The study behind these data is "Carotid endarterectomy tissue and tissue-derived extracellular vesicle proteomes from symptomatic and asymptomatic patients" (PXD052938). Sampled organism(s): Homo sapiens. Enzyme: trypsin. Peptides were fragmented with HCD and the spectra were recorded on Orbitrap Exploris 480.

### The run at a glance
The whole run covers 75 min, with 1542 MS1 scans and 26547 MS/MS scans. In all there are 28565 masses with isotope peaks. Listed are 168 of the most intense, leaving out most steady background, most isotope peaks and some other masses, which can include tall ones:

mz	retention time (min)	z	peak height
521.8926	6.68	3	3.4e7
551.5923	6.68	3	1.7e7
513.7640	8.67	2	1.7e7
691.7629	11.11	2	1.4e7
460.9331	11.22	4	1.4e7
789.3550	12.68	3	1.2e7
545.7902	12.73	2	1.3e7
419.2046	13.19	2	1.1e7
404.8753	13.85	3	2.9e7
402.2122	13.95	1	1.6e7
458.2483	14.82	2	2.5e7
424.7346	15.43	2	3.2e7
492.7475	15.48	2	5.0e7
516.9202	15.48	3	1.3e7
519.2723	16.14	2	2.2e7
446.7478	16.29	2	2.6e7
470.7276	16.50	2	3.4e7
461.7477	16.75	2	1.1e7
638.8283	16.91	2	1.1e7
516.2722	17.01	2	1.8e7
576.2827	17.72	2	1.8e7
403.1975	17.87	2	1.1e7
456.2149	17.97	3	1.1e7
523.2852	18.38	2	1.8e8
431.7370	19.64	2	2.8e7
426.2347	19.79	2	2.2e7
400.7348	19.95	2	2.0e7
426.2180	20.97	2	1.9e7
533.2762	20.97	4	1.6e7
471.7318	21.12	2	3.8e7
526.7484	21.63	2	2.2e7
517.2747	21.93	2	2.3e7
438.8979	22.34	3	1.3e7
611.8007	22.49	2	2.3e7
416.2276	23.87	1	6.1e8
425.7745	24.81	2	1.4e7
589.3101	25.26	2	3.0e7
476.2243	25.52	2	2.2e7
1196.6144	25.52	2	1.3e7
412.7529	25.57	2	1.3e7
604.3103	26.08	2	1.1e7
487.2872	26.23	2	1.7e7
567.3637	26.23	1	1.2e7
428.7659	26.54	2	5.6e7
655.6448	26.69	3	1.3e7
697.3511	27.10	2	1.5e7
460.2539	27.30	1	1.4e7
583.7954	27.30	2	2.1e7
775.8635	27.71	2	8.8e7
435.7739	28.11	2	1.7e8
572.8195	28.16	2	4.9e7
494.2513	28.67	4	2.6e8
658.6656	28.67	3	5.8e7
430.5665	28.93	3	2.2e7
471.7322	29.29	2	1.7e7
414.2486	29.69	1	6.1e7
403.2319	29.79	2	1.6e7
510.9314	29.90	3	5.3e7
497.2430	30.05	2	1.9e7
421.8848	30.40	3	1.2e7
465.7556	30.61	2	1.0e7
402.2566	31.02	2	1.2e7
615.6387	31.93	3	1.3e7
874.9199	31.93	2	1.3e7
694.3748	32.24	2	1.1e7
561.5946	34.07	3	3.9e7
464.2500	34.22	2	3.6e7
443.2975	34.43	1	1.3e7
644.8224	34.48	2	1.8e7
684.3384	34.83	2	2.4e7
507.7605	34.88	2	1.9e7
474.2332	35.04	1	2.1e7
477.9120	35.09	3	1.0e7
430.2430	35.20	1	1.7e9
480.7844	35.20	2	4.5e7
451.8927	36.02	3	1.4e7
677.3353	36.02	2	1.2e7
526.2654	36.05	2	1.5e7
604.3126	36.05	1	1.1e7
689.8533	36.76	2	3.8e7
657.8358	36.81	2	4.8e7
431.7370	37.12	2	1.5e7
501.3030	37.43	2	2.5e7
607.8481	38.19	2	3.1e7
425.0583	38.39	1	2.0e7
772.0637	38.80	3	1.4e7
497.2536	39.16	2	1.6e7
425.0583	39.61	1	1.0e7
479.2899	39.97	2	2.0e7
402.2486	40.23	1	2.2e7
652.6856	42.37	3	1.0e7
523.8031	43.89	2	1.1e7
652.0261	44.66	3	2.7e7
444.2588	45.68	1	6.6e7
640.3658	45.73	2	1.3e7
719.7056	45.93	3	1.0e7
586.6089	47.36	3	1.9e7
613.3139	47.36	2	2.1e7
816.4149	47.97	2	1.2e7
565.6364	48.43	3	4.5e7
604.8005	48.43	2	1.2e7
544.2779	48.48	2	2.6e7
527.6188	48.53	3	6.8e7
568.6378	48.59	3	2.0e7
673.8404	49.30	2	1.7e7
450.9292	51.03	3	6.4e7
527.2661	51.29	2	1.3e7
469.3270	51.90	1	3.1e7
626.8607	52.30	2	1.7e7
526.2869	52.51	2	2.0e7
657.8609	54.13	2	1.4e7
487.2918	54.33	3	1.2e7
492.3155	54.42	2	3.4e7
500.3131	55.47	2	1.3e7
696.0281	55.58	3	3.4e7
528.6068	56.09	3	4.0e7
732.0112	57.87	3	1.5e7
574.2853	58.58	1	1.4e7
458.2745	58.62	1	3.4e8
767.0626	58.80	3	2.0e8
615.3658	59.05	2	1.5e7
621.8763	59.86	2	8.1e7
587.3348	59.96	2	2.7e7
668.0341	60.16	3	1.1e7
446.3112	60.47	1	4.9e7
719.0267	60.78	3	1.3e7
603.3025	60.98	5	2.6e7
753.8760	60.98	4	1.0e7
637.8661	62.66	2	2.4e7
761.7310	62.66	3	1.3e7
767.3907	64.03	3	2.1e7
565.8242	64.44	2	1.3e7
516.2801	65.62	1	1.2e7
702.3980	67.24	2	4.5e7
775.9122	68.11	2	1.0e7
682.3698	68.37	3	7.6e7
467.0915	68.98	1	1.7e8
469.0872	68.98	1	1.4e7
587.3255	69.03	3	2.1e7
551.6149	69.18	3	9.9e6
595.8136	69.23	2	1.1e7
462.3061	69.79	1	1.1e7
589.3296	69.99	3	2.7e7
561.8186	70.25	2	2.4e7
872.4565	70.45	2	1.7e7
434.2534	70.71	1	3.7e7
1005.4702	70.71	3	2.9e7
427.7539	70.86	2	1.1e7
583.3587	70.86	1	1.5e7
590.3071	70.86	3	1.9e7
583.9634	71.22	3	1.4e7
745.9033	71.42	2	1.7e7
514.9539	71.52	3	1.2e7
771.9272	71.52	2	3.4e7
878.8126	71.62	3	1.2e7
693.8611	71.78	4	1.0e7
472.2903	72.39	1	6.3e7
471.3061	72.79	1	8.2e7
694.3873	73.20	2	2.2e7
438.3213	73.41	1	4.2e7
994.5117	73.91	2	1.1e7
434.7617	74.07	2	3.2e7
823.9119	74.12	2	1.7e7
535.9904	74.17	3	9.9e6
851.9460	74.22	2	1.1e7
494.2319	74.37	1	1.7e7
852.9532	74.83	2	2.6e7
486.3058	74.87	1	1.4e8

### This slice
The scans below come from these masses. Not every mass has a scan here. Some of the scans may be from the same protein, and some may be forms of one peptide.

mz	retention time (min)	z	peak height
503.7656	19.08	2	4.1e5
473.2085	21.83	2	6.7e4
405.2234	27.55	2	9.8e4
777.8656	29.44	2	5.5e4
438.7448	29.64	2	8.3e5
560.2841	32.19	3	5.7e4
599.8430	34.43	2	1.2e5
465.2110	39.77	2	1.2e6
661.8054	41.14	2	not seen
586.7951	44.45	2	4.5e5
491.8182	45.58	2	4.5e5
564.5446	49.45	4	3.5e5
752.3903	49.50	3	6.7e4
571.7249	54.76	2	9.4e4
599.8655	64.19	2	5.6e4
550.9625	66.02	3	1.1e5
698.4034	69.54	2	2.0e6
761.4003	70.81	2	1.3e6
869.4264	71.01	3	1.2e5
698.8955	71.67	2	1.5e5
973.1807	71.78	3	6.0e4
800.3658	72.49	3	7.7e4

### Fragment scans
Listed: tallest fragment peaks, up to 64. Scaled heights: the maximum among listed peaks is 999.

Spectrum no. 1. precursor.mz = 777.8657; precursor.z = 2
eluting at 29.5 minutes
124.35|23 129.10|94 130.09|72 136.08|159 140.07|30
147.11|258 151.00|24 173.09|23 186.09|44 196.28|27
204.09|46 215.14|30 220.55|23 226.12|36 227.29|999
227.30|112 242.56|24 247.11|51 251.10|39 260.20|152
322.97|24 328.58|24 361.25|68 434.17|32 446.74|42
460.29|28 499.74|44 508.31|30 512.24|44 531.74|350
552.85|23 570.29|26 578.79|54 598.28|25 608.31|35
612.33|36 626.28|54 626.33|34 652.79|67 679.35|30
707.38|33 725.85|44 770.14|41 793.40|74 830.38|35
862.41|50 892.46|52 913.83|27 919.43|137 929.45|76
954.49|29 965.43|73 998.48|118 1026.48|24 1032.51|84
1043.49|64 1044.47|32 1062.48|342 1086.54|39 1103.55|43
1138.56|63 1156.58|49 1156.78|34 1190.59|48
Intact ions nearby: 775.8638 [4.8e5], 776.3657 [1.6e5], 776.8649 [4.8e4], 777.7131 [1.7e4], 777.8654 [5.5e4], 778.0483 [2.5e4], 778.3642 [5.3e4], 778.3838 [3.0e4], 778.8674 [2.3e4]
Likeliest peptide: YSNSALGHVNC(+47.98)TIK
Reliability: 0.90
Source protein: Reticulon-4 (RTN4, Q9NQC3)
Annotation:
147.11  y1+
136.08  immonium Y
260.20  y2+
919.43  y8+
129.10  y1-H2O+
1032.51  y9+
929.45  b9+
130.09  y1-NH3+
361.25  y3+
1043.49  b10+
626.28  y5+
862.41  y7+
1190.59  y11+
512.24  y4+
1103.55  y10+
251.10  b2+
830.38  b8+
434.17  b4-H2O+

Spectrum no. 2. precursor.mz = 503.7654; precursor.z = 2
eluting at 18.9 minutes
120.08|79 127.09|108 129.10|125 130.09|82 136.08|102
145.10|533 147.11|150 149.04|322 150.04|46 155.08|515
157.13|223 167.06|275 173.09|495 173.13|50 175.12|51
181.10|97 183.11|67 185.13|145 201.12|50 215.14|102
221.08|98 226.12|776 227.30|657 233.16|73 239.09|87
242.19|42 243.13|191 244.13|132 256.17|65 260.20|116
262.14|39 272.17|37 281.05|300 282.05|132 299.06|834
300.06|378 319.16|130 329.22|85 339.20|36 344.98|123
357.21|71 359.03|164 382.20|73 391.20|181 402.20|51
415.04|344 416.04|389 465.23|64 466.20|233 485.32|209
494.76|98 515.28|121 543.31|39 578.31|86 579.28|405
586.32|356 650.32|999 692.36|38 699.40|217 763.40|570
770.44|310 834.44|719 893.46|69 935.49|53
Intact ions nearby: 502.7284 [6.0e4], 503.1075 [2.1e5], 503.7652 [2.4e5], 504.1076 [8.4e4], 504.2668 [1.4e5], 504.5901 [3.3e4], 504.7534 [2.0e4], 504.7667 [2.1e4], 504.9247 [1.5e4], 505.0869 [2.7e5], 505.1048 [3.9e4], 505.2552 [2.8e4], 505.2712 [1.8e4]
Likeliest peptide: ATALAIM(+15.99)GDK
Reliability: 0.99
Source protein: Prolow-density lipoprotein receptor-related protein 1 (LRP1, Q07954)
Annotation:
650.32  y6+
226.12  b3-H2O+
834.44  y8+
763.40  y7+
145.10  a2+
155.08  b2-H2O+
173.09  b2+
579.28  y5+
586.32  y6-CH4SO+
770.44  y8-CH4SO+
466.20  y4+
157.13  internal AL-CO
699.40  y7-CH4SO+
147.11  y1+
185.13  internal AL
244.13  b3+
319.16  y3+
129.10  y1-H2O+
515.28  y5-CH4SO+
494.76  p-H2O++
329.22  a4+
130.09  y1-NH3+
382.20  y7++
357.21  b4+
256.17  internal ALA
935.49  y9+
402.20  y4-CH4SO+
262.14  y2+
339.20  b4-H2O+

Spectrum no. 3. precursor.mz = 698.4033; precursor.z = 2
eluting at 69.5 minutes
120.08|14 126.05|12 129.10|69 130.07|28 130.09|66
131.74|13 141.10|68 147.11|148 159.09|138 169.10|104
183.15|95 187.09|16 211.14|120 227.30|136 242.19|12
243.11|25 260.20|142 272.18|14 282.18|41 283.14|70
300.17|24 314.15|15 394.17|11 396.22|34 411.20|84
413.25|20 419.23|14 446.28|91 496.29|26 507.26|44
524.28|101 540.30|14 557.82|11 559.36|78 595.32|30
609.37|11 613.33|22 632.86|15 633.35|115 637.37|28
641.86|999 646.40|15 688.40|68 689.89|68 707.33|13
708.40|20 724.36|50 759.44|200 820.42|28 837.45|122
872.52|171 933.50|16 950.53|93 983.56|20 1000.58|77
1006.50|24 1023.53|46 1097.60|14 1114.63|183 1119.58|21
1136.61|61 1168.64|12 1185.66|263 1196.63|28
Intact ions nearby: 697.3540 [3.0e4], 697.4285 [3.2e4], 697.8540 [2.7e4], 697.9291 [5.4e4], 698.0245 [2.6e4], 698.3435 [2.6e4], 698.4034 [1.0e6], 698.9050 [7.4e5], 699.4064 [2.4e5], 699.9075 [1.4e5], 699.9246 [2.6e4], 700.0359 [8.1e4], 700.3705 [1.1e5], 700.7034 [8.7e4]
Likeliest peptide: IPANQLAELWLK
Reliability: 0.99
Source protein: Myoferlin (MYOF, Q9NZM1)
Annotation:
641.86  y11++
1185.66  y10+
759.44  y6+
1114.63  y9+
872.52  y7+
147.11  y1+
260.20  y2+
159.09  immonium W
837.45  b8+
211.14  b2+
633.35  y11-NH3++
169.10  internal PA
524.28  b5+
183.15  a2+
950.53  b9+
446.28  y3+
411.20  internal PANQ
559.36  y4+
1000.58  y8+
283.14  internal PAN
129.10  y1-H2O+
688.40  y5+
689.89  p-NH3++
141.10  internal PA-CO
130.09  y1-NH3+
1136.61  b10+
507.26  b5-NH3+
282.18  b3+
396.22  b4+
595.32  internal PANQLA
637.37  b6+
820.42  b8-NH3+
496.29  a5+
243.11  internal NQ
300.17  internal LW
1119.58  b10-NH3+
708.40  b7+
983.56  y8-NH3+
933.50  b9-NH3+
632.86  y11-H2O++
314.15  internal ANQ
272.18  internal LW-CO
1097.60  y9-NH3+
242.19  y2-H2O+
1168.64  y10-NH3+
557.82  y9++
609.37  a6+

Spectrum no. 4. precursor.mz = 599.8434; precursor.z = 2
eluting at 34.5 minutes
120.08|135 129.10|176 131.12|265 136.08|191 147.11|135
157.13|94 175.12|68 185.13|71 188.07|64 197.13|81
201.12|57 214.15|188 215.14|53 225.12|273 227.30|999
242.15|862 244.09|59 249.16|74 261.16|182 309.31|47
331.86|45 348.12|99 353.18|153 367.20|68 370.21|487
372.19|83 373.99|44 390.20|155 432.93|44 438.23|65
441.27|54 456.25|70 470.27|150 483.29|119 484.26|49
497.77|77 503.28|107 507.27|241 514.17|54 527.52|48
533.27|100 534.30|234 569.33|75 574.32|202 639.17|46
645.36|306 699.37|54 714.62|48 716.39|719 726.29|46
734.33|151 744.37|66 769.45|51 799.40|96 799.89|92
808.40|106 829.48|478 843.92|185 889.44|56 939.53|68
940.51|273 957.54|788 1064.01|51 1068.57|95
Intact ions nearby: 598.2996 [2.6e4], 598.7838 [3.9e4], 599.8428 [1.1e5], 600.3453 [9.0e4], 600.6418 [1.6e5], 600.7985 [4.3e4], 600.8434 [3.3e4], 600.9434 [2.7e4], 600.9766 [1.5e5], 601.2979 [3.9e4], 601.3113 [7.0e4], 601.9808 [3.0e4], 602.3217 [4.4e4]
Likeliest peptide: LQQIAAALENK
Reliability: 0.99
Source protein: Plexin-B2 (PLXNB2, O15031)
Annotation:
242.15  b2+
957.54  y9+
716.39  y7+
370.21  b3+
829.48  y8+
645.36  y6+
940.51  y9-NH3+
225.12  b2-NH3+
534.30  y10-H2O++
574.32  y5+
214.15  a2+
261.16  y2+
129.10  y1-H2O+
390.20  y3+
353.18  b3-NH3+
470.27  y9-H2O++
147.11  y1+
483.29  b4+
503.28  y4+
1068.57  y10-NH3+
157.13  internal IA-CO
372.19  y3-H2O+
185.13  internal IA
939.53  y9-H2O+
244.09  internal EN
699.37  y7-NH3+

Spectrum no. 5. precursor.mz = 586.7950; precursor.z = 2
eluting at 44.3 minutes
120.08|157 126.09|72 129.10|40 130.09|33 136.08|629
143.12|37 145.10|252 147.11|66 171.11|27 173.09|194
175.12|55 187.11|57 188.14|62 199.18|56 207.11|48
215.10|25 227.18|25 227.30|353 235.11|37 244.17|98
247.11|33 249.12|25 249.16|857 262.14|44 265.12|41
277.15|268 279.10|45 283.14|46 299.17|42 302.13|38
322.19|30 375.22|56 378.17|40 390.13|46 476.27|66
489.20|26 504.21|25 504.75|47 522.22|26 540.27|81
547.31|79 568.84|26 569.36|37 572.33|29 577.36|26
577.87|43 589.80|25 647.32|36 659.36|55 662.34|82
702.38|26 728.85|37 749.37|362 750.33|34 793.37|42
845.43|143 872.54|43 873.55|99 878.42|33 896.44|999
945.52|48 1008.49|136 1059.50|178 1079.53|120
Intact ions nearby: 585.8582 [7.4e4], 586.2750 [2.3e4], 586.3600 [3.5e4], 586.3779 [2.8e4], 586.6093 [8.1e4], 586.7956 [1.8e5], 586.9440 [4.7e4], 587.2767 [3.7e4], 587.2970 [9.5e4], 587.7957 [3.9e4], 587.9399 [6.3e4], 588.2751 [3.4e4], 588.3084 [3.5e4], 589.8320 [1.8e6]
Likeliest peptide: LYFSDATLDK
Reliability: 0.99
Source protein: Prolow-density lipoprotein receptor-related protein 1 (LRP1, Q07954)
Annotation:
896.44  y8+
249.16  a2+
136.08  immonium Y
749.37  y7+
277.15  b2+
1059.50  y9+
120.08  immonium F
662.34  y6+
547.31  y5+
476.27  y4+
147.11  y1+
375.22  y3+
207.11  internal FS-CO
262.14  y2+
129.10  y1-H2O+
235.11  internal FS
878.42  y8-H2O+
130.09  y1-NH3+
Another precursor seems to contribute: TAEYDVAYGESHLFR/3 at m/z 586.61, with b2+ 173.09, y1+ 175.12, b3+ 302.13, y2+ 322.19, y4+ 572.33, y5+ 659.36, b7+ 750.33, y7+ 845.43, y8+ 1008.49, y9+ 1079.53

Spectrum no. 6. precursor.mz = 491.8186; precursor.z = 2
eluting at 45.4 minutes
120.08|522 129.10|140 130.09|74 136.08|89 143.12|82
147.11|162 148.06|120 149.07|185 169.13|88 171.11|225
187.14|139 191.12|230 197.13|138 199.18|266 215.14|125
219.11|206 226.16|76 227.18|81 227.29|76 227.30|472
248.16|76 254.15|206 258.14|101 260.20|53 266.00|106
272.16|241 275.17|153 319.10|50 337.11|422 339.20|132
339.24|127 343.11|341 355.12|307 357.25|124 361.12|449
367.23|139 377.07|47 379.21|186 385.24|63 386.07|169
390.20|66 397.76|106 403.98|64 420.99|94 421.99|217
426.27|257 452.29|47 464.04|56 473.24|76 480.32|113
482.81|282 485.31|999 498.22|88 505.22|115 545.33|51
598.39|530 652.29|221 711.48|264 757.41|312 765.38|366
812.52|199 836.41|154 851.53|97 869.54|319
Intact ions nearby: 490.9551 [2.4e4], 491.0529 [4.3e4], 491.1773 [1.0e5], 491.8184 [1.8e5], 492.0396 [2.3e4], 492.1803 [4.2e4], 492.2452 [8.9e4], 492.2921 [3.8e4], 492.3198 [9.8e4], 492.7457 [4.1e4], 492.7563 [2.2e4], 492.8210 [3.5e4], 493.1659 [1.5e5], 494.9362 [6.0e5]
Likeliest peptide: LGTLLPLQK
Reliability: 0.99
Source protein: Leukocyte cell-derived chemotaxin-2 (LECT2, O14960)
Annotation:
485.31  y4+
598.39  y5+
869.54  y8+
482.81  p-H2O++
711.48  y6+
426.27  y8-H2O++
272.16  b3+
171.11  b2+
254.15  b3-H2O+
812.52  y7+
147.11  y1+
275.17  y2+
129.10  y1-H2O+
367.23  b4-H2O+
339.20  internal PLQ
357.25  a4+
480.32  b5-H2O+
397.76  y7-H2O++
258.14  y2-NH3+
851.53  y8-H2O+
143.12  a2+
130.09  y1-NH3+
385.24  b4+
452.29  internal LPLQ
Another precursor seems to contribute: FALFDQDK/2 at m/z 492.25, with b2+ 219.11, y3+ 390.20, y4+ 505.22, y5+ 652.29, y6+ 765.38, y7+ 836.41

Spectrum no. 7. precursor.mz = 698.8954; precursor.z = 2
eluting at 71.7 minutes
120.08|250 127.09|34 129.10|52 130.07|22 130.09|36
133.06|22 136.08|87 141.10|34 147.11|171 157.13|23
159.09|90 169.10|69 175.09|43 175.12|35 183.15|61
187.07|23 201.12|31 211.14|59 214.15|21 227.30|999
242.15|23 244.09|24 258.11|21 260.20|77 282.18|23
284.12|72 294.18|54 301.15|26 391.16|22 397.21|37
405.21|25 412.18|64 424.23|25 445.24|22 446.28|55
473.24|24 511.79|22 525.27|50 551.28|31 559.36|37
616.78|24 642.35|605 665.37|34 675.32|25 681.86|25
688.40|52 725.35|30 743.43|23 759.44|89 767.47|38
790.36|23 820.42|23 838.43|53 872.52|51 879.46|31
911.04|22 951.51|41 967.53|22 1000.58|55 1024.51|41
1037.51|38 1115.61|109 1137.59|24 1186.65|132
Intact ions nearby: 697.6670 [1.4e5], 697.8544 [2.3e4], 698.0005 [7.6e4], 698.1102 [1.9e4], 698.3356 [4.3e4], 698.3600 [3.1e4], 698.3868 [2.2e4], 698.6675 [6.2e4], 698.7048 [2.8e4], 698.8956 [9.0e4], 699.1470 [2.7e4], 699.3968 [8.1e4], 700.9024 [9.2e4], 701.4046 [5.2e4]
Relative to scan 3, this peptide measures about 0.98 Da heavier. Recurring here: that scan's y1+, y2+, y3+, y4+, y5+, y6+, y7+ and y8+. Moved by the same mass: that scan's b4+ to 397.21, b5+ to 525.27, b8+ to 838.43, b9+ to 951.51, b10+ to 1137.59.
Likeliest peptide: IPAN(+0.98)QLAELWLK
Reliability: 0.99
Source protein: Myoferlin (MYOF, Q9NZM1)
Annotation:
642.35  y11++
147.11  y1+
1186.65  y10+
1115.61  y9+
159.09  immonium W
759.44  y6+
260.20  y2+
284.12  internal PAN(+0.98)
169.10  internal PA
412.18  internal PAN(+0.98)Q
183.15  a2+
211.14  b2+
1000.58  y8+
446.28  y3+
838.43  b8+
129.10  y1-H2O+
688.40  y5+
872.52  y7+
525.27  b5+
951.51  b9+
559.36  y4+
397.21  b4+
130.09  y1-NH3+
141.10  internal PA-CO
1137.59  b10+
244.09  internal N(+0.98)Q
187.07  internal AN(+0.98)
820.42  b8-H2O+
282.18  b3+
242.15  internal QL
214.15  internal QL-CO

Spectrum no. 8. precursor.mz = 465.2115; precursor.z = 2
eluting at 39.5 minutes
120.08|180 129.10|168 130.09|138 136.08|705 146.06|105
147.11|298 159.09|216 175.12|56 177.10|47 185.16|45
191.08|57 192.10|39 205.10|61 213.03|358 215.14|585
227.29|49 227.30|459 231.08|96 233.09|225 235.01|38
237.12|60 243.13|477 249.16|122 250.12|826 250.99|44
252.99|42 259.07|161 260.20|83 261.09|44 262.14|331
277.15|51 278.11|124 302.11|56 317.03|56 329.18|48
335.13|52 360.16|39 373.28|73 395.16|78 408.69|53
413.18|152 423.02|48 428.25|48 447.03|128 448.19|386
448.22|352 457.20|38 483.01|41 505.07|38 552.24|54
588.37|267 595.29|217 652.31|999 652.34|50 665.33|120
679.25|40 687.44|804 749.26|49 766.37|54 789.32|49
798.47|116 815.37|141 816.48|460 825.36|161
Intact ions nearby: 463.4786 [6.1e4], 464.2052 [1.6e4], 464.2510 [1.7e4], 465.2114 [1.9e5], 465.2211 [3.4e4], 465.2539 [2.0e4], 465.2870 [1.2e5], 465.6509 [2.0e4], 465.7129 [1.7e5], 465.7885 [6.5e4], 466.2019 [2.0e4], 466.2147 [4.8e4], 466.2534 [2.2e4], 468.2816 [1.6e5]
Likeliest peptide: NYGFWDK
Reliability: 0.99
Source protein: Hyaluronan and proteoglycan link protein 1 (HAPLN1, P10915)
Annotation:
652.31  y5+
250.12  a2+
136.08  immonium Y
448.22  y3+
262.14  y2+
147.11  y1+
595.29  y4+
159.09  immonium W
120.08  immonium F
129.10  y1-H2O+
815.37  y6+
130.09  y1-NH3+
278.11  b2+
205.10  internal GF
302.11  internal WD
335.13  b3+
177.10  internal GF-CO
261.09  b2-NH3+
Another precursor seems to contribute: IEVSQLLK/2 at m/z 465.29, with b2+ 243.13, y2+ 260.20, y3+ 373.28, y5+ 588.37, y6+ 687.44, y7+ 816.48

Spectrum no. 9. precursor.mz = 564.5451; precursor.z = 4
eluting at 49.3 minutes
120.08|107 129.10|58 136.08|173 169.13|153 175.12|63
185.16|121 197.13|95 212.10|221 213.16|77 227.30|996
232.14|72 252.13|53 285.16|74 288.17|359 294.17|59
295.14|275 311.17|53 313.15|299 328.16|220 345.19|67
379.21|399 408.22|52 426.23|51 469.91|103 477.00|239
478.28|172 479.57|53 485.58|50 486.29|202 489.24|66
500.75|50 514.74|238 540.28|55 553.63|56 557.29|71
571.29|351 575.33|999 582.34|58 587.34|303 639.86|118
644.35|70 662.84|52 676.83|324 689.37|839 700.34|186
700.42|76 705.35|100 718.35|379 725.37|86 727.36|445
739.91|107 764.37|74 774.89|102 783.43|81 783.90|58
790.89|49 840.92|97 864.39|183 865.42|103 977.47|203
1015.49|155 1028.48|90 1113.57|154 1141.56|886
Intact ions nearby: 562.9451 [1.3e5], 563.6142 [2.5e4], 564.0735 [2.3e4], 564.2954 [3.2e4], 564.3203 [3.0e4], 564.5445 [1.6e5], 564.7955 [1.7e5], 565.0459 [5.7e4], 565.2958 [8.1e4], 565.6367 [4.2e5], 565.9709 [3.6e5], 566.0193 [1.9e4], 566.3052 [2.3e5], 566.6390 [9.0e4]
Likeliest peptide: VIEDRDHYIPNTLNPVFGR
Reliability: 0.99
Source protein: Myoferlin (MYOF, Q9NZM1)
Annotation:
575.33  y5+
1141.56  b9+
689.37  y6+
727.36  b12++
379.21  y3+
718.35  b12-H2O++
288.17  y5++
571.29  b9++
676.83  b11++
313.15  internal PNT
295.14  internal PNT-H2O
514.74  b8++
212.10  internal PN
136.08  immonium Y
478.28  y4+
1113.57  a9+
169.13  internal PV-CO
185.16  a2+
120.08  immonium F
865.42  b7+
774.89  b13-H2O++
840.92  b14++
197.13  internal PV
1028.48  b8+
213.16  b2+
232.14  y2+
345.19  y6++
175.12  y1+
783.90  b13++
540.28  internal PNTLN
311.17  internal NPV
426.23  internal IPNT

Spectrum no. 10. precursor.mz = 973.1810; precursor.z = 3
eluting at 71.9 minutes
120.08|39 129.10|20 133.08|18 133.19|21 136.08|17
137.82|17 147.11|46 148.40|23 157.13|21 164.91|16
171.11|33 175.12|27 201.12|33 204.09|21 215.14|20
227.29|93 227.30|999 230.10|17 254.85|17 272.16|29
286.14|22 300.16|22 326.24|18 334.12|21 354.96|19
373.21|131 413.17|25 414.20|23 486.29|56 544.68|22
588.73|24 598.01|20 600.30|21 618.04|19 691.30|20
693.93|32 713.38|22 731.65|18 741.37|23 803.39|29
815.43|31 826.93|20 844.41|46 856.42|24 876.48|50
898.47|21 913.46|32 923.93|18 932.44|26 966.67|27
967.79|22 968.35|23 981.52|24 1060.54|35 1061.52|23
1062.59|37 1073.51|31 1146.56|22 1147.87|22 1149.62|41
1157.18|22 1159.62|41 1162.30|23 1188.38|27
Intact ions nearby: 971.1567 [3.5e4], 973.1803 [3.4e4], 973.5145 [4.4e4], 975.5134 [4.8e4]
Likeliest peptide: AVDQSVLLMKPDAELSASSVYNLLPEK
Reliability: 0.90
Source protein: Alpha-2-macroglobulin (A2M, P01023)
Annotation:
373.21  y3+
486.29  y4+
876.48  y7+
147.11  y1+
1159.62  y21++
1149.62  y10+
1062.59  y9+
171.11  b2+
414.20  b4+
713.38  b7+
286.14  b3+
600.30  b6+
129.10  y1-H2O+
136.08  immonium Y

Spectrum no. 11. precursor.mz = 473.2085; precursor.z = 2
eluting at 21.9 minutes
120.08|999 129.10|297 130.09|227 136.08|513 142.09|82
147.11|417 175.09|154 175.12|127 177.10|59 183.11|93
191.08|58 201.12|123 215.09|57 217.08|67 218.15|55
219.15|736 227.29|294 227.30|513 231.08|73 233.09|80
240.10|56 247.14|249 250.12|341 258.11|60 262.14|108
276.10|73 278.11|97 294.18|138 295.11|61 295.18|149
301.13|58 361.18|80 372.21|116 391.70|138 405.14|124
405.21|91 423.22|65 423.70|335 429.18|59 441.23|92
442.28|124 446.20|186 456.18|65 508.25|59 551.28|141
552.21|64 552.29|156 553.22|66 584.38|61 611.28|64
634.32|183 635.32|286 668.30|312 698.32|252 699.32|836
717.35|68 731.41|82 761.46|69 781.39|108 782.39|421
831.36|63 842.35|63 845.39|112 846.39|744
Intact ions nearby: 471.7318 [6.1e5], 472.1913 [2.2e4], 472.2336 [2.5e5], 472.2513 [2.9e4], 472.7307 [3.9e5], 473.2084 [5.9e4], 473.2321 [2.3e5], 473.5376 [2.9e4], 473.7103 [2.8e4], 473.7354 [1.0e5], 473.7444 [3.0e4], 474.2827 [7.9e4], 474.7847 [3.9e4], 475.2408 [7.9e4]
Against scan 8, this peptide measures about 15.99 Da heavier. Shared peaks include scan 8's b2+, y1+ and y2+. Shifted by that mass: scan 8's y4+ to 611.28, y5+ to 668.30, y6+ to 831.36.
Likeliest peptide: NYGFW(+15.99)DK
Reliability: 0.75
Source protein: Hyaluronan and proteoglycan link protein 1 (HAPLN1, P10915), if the peptide is right
Annotation:
120.08  immonium F
136.08  immonium Y
147.11  y1+
250.12  a2+
668.30  y5+
129.10  y1-H2O+
130.09  y1-NH3+
446.20  y3-H2O+
262.14  y2+
278.11  b2+
611.28  y4+
831.36  y6+

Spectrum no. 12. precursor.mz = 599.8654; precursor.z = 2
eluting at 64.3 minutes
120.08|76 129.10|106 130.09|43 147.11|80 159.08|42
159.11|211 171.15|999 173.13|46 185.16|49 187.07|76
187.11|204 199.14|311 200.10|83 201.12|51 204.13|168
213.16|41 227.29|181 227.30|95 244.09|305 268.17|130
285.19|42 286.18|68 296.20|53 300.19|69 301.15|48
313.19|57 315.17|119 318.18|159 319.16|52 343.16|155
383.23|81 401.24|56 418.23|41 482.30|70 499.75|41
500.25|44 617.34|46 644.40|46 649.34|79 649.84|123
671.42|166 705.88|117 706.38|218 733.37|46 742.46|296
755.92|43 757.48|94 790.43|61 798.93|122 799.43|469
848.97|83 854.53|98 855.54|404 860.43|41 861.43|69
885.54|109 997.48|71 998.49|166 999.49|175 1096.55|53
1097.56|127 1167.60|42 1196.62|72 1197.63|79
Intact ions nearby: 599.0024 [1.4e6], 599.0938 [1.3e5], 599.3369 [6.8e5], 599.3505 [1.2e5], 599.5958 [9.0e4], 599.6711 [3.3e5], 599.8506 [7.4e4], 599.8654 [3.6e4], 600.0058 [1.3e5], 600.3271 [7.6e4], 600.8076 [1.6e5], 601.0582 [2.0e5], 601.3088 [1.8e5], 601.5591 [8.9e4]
Likeliest peptide: none found
Several fragments fit a peptide of similar m/z: VVSVLTVVHQDWLNGK/3 at m/z 598.67, with y1+ 147.11, b2+ 199.14, y2+ 204.13, b3+ 286.18, y3+ 318.18, y5+ 617.34, y7+ 860.43, y8+ 997.48, y9+ 1096.55

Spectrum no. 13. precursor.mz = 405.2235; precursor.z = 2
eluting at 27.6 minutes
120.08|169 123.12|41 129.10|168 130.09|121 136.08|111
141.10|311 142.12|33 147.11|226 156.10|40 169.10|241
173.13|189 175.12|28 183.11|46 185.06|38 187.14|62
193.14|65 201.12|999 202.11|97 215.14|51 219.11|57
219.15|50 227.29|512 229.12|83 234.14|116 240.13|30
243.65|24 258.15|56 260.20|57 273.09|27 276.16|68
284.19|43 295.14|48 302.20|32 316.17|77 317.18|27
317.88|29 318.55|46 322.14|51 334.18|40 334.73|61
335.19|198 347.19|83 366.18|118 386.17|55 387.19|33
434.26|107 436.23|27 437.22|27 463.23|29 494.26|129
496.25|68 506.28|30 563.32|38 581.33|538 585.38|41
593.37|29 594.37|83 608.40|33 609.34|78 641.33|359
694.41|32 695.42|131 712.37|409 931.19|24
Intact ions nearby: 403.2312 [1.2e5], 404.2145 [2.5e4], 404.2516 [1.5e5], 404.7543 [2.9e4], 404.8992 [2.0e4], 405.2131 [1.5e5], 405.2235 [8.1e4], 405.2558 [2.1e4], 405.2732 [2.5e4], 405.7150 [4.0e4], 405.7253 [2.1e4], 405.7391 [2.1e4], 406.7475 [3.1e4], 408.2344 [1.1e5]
Likeliest peptide: DIFVTSK
Reliability: 0.99
Source protein: Prolow-density lipoprotein receptor-related protein 1 (LRP1, Q07954)
Annotation:
201.12  a2+
581.33  y5+
147.11  y1+
335.19  y3+
120.08  immonium F
129.10  y1-H2O+
130.09  y1-NH3+
234.14  y2+
434.26  y4+
229.12  b2+
563.32  y5-H2O+
694.41  y6+
317.18  y3-H2O+

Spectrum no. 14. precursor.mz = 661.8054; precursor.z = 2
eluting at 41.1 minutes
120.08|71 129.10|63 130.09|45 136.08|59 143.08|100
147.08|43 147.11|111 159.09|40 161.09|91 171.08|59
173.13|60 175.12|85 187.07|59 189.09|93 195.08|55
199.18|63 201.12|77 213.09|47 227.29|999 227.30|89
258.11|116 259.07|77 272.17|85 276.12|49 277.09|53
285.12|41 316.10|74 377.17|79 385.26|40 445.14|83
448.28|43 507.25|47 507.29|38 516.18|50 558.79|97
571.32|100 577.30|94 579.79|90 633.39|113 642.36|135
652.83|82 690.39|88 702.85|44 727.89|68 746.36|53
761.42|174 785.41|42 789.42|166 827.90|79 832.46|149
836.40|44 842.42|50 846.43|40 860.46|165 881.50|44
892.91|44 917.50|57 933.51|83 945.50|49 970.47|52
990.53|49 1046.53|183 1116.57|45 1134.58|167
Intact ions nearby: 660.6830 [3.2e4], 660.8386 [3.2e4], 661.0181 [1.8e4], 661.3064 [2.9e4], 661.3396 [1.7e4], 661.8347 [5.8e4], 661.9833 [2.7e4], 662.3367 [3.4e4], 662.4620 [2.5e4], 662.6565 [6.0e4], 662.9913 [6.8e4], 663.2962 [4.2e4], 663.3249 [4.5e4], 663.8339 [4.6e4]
Likeliest peptide: EM(+15.99)GEAFAADIPR
Reliability: 0.99
Source protein: AP-2 complex subunit alpha-1 (AP2A1, O95782)
Annotation:
1046.53  y10+
789.42  y7+
860.46  y8+
642.36  y6+
258.11  internal GEA
571.32  y5+
175.12  y1+
272.17  y2+
445.14  b4-H2O+
259.07  b2-H2O+
316.10  b3-H2O+
120.08  immonium F
277.09  b2+
516.18  b5-H2O+
213.09  b2-CH4SO+
385.26  y3+

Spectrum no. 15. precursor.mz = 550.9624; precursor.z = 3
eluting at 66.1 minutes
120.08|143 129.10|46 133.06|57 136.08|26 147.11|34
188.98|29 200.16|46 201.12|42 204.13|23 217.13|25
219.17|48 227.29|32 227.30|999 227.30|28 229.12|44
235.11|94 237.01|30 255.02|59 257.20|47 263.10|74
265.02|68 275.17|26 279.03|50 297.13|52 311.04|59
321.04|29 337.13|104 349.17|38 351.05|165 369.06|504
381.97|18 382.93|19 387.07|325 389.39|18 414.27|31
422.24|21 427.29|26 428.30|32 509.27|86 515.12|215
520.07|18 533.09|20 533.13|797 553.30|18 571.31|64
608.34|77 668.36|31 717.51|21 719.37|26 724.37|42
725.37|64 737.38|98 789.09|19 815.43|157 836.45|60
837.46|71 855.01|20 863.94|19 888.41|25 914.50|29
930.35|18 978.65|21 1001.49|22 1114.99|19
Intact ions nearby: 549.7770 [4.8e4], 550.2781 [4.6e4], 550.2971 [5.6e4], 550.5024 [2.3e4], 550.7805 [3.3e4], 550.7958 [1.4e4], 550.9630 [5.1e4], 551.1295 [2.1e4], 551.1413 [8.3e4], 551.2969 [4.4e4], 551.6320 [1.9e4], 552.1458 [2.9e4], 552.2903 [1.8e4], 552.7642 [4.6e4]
Likeliest peptide: KN(+0.98)LVDPFVEVSFAGK
Reliability: 0.95
Source protein: Myoferlin (MYOF, Q9NZM1) (or a close relative)
Annotation:
815.43  b7+
120.08  immonium F
737.38  y7+
509.27  y5+
608.34  y6+
571.31  b5+
836.45  y8+
129.10  y1-H2O+
724.37  b13++
147.11  y1+
668.36  b6+
914.50  b8+
719.37  y7-H2O+
275.17  y3+
204.13  y2+
422.24  y4+
553.30  b5-H2O+

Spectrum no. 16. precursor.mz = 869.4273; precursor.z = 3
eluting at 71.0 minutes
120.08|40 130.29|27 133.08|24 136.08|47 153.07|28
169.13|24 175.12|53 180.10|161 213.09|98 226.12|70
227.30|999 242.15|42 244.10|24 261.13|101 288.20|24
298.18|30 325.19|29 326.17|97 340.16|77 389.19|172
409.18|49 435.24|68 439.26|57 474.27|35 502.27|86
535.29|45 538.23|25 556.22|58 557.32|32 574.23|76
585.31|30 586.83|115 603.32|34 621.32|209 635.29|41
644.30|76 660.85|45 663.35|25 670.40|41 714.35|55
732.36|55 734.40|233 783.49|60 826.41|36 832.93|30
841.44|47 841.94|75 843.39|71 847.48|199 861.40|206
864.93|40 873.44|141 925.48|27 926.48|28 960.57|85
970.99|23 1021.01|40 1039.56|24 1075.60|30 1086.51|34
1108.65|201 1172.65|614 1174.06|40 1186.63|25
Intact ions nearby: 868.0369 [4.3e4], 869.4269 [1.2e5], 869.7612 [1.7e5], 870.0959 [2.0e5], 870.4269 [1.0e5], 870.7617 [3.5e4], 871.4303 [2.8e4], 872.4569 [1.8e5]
Likeliest peptide: LM(+15.99)QLTEEPQNSMPDIIIWM(+31.99)IR
Reliability: 0.35
Also possible: LM(+15.99)QLTEEPQNSM(+31.99)PDIIIWMIR (0.35); LM(+15.99)QLTEEPQNSMPDIIIW(+31.99)MIR (0.15)
The fragments leave the site open.
Source protein: Myoferlin (MYOF, Q9NZM1)
Annotation for the leading candidate:
861.40  b7+
389.19  b3+
873.44  y14++
261.13  b2+
326.17  internal PDI
502.27  b4+
340.16  internal PQN
843.39  b7-H2O+
226.12  y3++
439.26  internal PDII
732.36  b6+
714.35  b6-H2O+
175.12  y1+
864.93  y14-NH3++
474.27  a4+
603.32  b5+
1086.51  b9+
585.31  b5-H2O+
325.19  b3-CH4SO+
288.20  y2+

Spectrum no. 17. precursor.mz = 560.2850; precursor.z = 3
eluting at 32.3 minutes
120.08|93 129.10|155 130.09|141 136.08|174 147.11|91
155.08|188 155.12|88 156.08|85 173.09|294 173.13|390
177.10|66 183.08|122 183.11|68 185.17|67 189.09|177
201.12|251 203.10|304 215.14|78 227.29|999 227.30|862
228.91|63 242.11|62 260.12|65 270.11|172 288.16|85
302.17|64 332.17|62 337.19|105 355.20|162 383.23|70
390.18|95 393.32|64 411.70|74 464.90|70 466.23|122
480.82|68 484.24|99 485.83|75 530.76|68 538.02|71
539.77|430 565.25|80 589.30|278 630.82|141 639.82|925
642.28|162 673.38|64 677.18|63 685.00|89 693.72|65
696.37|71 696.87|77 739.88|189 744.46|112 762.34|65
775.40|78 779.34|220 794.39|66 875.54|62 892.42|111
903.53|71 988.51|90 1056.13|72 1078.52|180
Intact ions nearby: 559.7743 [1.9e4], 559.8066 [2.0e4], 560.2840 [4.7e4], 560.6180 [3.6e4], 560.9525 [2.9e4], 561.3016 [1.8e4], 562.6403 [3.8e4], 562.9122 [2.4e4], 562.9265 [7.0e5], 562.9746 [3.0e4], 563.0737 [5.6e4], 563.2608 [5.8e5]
Likeliest peptide: EASITVSVLHGTHSGPS
Reliability: 0.99
Source protein: Basement membrane-specific heparan sulfate proteoglycan core protein (HSPG2, P98160)
Annotation:
639.82  y13++
539.77  y11++
203.10  y2+
173.09  a2+
589.30  y12++
779.34  y8+
739.88  y15++
1078.52  y11+
270.11  b3-H2O+
642.28  y7+
630.82  y13-H2O++
183.08  b2-H2O+
892.42  y9+
484.24  b5-H2O+
390.18  y8++
288.16  internal TVS
775.40  y16++
696.87  y14++ iso1
696.37  y14++
530.76  y11-H2O++
260.12  y3+
302.17  internal SIT
242.11  y3-H2O+

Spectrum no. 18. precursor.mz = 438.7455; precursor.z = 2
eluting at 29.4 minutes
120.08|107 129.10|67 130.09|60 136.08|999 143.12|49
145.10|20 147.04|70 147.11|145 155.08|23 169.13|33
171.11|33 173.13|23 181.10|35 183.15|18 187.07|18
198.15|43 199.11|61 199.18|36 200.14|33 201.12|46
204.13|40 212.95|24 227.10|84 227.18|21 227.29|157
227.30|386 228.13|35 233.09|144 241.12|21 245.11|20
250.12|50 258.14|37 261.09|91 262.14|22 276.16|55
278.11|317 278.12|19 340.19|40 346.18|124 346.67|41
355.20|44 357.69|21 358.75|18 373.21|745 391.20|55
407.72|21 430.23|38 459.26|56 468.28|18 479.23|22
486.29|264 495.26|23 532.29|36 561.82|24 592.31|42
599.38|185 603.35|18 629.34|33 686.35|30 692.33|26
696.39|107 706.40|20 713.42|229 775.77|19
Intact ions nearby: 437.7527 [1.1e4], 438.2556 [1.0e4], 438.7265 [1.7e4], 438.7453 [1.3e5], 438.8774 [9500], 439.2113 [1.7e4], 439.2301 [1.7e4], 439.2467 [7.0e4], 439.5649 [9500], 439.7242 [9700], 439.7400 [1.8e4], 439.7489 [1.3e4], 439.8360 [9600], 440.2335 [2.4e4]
Likeliest peptide: YNLLPEK
Reliability: 0.50
Also possible: YNILPEK (0.50)
These differ only by I and L, which have the same mass.
Source protein: Alpha-2-macroglobulin (A2M, P01023) (or a close relative)
Annotation for the leading candidate:
136.08  immonium Y
373.21  y3+
278.11  b2+
486.29  y4+
713.42  y6+
599.38  y5+
147.11  y1+
696.39  y6-NH3+
261.09  b2-NH3+
227.10  internal PE
129.10  y1-H2O+
199.11  internal PE-CO
130.09  y1-NH3+
276.16  y2+
391.20  b3+
250.12  a2+
355.20  y3-H2O+
340.19  internal LPE
430.23  p-NH3++
258.14  y2-H2O+
199.18  internal LL-CO
228.13  internal NL
200.14  internal NL-CO
227.18  internal LL
468.28  y4-H2O+

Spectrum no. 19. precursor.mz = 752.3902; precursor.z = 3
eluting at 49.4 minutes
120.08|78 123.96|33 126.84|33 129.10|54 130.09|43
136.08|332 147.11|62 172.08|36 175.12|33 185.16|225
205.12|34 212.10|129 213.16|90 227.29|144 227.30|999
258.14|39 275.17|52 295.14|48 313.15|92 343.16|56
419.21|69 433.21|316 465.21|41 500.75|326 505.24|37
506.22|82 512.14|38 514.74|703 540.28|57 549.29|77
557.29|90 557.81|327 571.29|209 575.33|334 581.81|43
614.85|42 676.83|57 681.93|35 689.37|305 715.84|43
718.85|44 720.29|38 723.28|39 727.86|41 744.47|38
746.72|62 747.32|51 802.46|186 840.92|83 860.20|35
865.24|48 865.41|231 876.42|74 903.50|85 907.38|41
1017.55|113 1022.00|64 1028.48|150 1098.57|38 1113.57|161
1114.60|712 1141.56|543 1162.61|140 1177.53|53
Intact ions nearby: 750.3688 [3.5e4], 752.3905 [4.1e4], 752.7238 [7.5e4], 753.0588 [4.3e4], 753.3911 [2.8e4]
Same neutral mass as scan 9, at another charge and at about the same time. Recurring here: that scan's b8++, b9+, b9++, b11++, b14++, y1+, y5+ and y6+.
Likeliest peptide: VIEDRDHYIPNTLNPVFGR
Reliability: 0.99
Source protein: Myoferlin (MYOF, Q9NZM1)
Annotation:
1114.60  y10+
514.74  b8++
1141.56  b9+
575.33  y5+
136.08  immonium Y
557.81  y10++
433.21  b7++
689.37  y6+
865.41  b7+
185.16  a2+
571.29  b9++
802.46  y7+
1113.57  a9+
1028.48  b8+
212.10  internal PN
1017.55  y9+
313.15  internal PNT
213.16  b2+
903.50  y8+
840.92  b14++
506.22  b8-NH3++
120.08  immonium F
549.29  y10-NH3++
1022.00  y17++
746.72  p-NH3+++
676.83  b11++
540.28  internal PNTLN
295.14  internal PNT-H2O
175.12  y1+

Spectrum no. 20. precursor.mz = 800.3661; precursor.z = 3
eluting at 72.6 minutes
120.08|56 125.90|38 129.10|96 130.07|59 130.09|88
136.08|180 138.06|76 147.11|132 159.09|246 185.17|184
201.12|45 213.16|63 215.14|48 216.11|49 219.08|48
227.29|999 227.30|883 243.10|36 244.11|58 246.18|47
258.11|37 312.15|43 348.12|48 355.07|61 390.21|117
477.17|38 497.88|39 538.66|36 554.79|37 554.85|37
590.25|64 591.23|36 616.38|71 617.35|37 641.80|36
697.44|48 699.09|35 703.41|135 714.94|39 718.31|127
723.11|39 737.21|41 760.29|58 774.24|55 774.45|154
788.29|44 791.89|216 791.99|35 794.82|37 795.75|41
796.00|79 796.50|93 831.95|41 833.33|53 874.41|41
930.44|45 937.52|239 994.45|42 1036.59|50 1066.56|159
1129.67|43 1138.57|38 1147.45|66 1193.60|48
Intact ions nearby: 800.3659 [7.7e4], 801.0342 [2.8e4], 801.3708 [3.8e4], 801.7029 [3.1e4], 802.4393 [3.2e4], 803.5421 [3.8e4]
Likeliest peptide: AM(+15.99)EELQDQEGWEYASLIGWK
Reliability: 0.99
Source protein: Myoferlin (MYOF, Q9NZM1)
Annotation:
159.09  immonium W
937.52  y8+
136.08  immonium Y
1066.56  y9+
774.45  y7+
703.41  y6+
147.11  y1+
718.31  b6+
390.21  y3+
129.10  y1-H2O+
130.09  y1-NH3+
616.38  y5+
1147.45  b10+
590.25  b5+
833.33  b7+
219.08  b2+
348.12  b3+
477.17  b4+

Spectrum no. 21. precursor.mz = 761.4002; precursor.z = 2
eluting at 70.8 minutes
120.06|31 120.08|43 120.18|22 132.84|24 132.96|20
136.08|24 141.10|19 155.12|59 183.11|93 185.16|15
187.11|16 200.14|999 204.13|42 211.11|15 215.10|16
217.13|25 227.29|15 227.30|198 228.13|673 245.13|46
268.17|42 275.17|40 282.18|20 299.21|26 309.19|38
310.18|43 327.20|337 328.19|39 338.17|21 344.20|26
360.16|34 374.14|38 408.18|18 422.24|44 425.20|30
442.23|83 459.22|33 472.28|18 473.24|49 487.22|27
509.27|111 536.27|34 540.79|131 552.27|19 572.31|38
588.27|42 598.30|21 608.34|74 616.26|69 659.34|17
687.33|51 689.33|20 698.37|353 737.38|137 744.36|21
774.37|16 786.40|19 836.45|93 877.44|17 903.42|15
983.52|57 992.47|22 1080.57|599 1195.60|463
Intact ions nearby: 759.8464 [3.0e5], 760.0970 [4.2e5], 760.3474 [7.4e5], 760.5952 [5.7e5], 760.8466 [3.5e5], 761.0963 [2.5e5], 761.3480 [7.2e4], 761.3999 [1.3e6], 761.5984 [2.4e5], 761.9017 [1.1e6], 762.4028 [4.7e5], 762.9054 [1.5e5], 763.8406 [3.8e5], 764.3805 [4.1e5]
Against scan 15, the neutral mass is about 129.08 Da lighter. Recurring here: that scan's y2+, y3+, y4+, y5+, y6+, y7+ and y8+. Shifted by that mass: that scan's b5+ to 442.23 (b4+ here).
Likeliest peptide: NLVDPFVEVSFAGK
Reliability: 0.99
Source protein: Myoferlin (MYOF, Q9NZM1) (or a close relative)
Annotation:
200.14  a2+
228.13  b2+
1080.57  y10+
1195.60  y11+
327.20  b3+
737.38  y7+
540.79  y10++
509.27  y5+
836.45  y8+
442.23  b4+
608.34  y6+
983.52  y9+
473.24  internal PFVE
245.13  internal PF
422.24  y4+
120.08  immonium F
310.18  b3-NH3+
204.13  y2+
275.17  y3+
328.19  internal LVD
572.31  internal PFVEV
309.19  b3-H2O+
360.16  internal DPF
459.22  internal VDPF
425.20  b4-NH3+
299.21  a3+
344.20  internal PFV
217.13  internal PF-CO
598.30  y11++
659.34  internal PFVEVS
187.11  y2-NH3+
215.10  internal VD
211.11  b2-NH3+

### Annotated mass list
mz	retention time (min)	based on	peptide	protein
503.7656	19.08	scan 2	ATALAIM(+15.99)GDK	LRP1
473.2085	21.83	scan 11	NYGFW(+15.99)DK (uncertain)	HAPLN1, if the peptide is right
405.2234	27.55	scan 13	DIFVTSK	LRP1
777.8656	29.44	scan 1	YSNSALGHVNC(+47.98)TIK	RTN4
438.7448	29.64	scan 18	YNLLPEK (I or L uncertain)	A2M (or a close relative)
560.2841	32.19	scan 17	EASITVSVLHGTHSGPS	HSPG2
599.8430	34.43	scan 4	LQQIAAALENK	PLXNB2
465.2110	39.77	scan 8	NYGFWDK	HAPLN1
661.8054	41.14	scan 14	EM(+15.99)GEAFAADIPR	AP2A1
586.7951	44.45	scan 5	LYFSDATLDK	LRP1
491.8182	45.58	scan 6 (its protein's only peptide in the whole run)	LGTLLPLQK	LECT2 (rests on one peptide)
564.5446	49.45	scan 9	VIEDRDHYIPNTLNPVFGR	MYOF
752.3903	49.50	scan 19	VIEDRDHYIPNTLNPVFGR	MYOF
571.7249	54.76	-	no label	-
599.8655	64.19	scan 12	no label	-
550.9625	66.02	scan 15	KN(+0.98)LVDPFVEVSFAGK	MYOF (or a close relative)
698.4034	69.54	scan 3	IPANQLAELWLK	MYOF
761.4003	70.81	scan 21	NLVDPFVEVSFAGK	MYOF (or a close relative)
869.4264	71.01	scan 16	LM(+15.99)QLTEEPQNSMPDIIIWM(+31.99)IR (site uncertain)	MYOF
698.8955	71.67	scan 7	IPAN(+0.98)QLAELWLK	MYOF
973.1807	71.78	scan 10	AVDQSVLLMKPDAELSASSVYNLLPEK	A2M
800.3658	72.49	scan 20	AM(+15.99)EELQDQEGWEYASLIGWK	MYOF

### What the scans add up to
- Scans 2, 5 and 13: 3 peptides of Prolow-density lipoprotein receptor-related protein 1 (LRP1, Q07954). These scans cover residues 690-696, 1789-1798 and 2391-2400 of its 4544 residues.
- Scans 3, 7, 9, 15, 16, 19, 20 and 21: 6 peptides of Myoferlin (MYOF, Q9NZM1). These scans cover residues 392-406, 682-693, 761-781, 1041-1060 and 1586-1604 of its 2061 residues. 2 of the peptides could also come from a close relative.
- Scans 10 and 18: 2 peptides of Alpha-2-macroglobulin (A2M, P01023). These scans cover residues 599-625 of its 1474 residues. 1 of the peptides could also come from a close relative.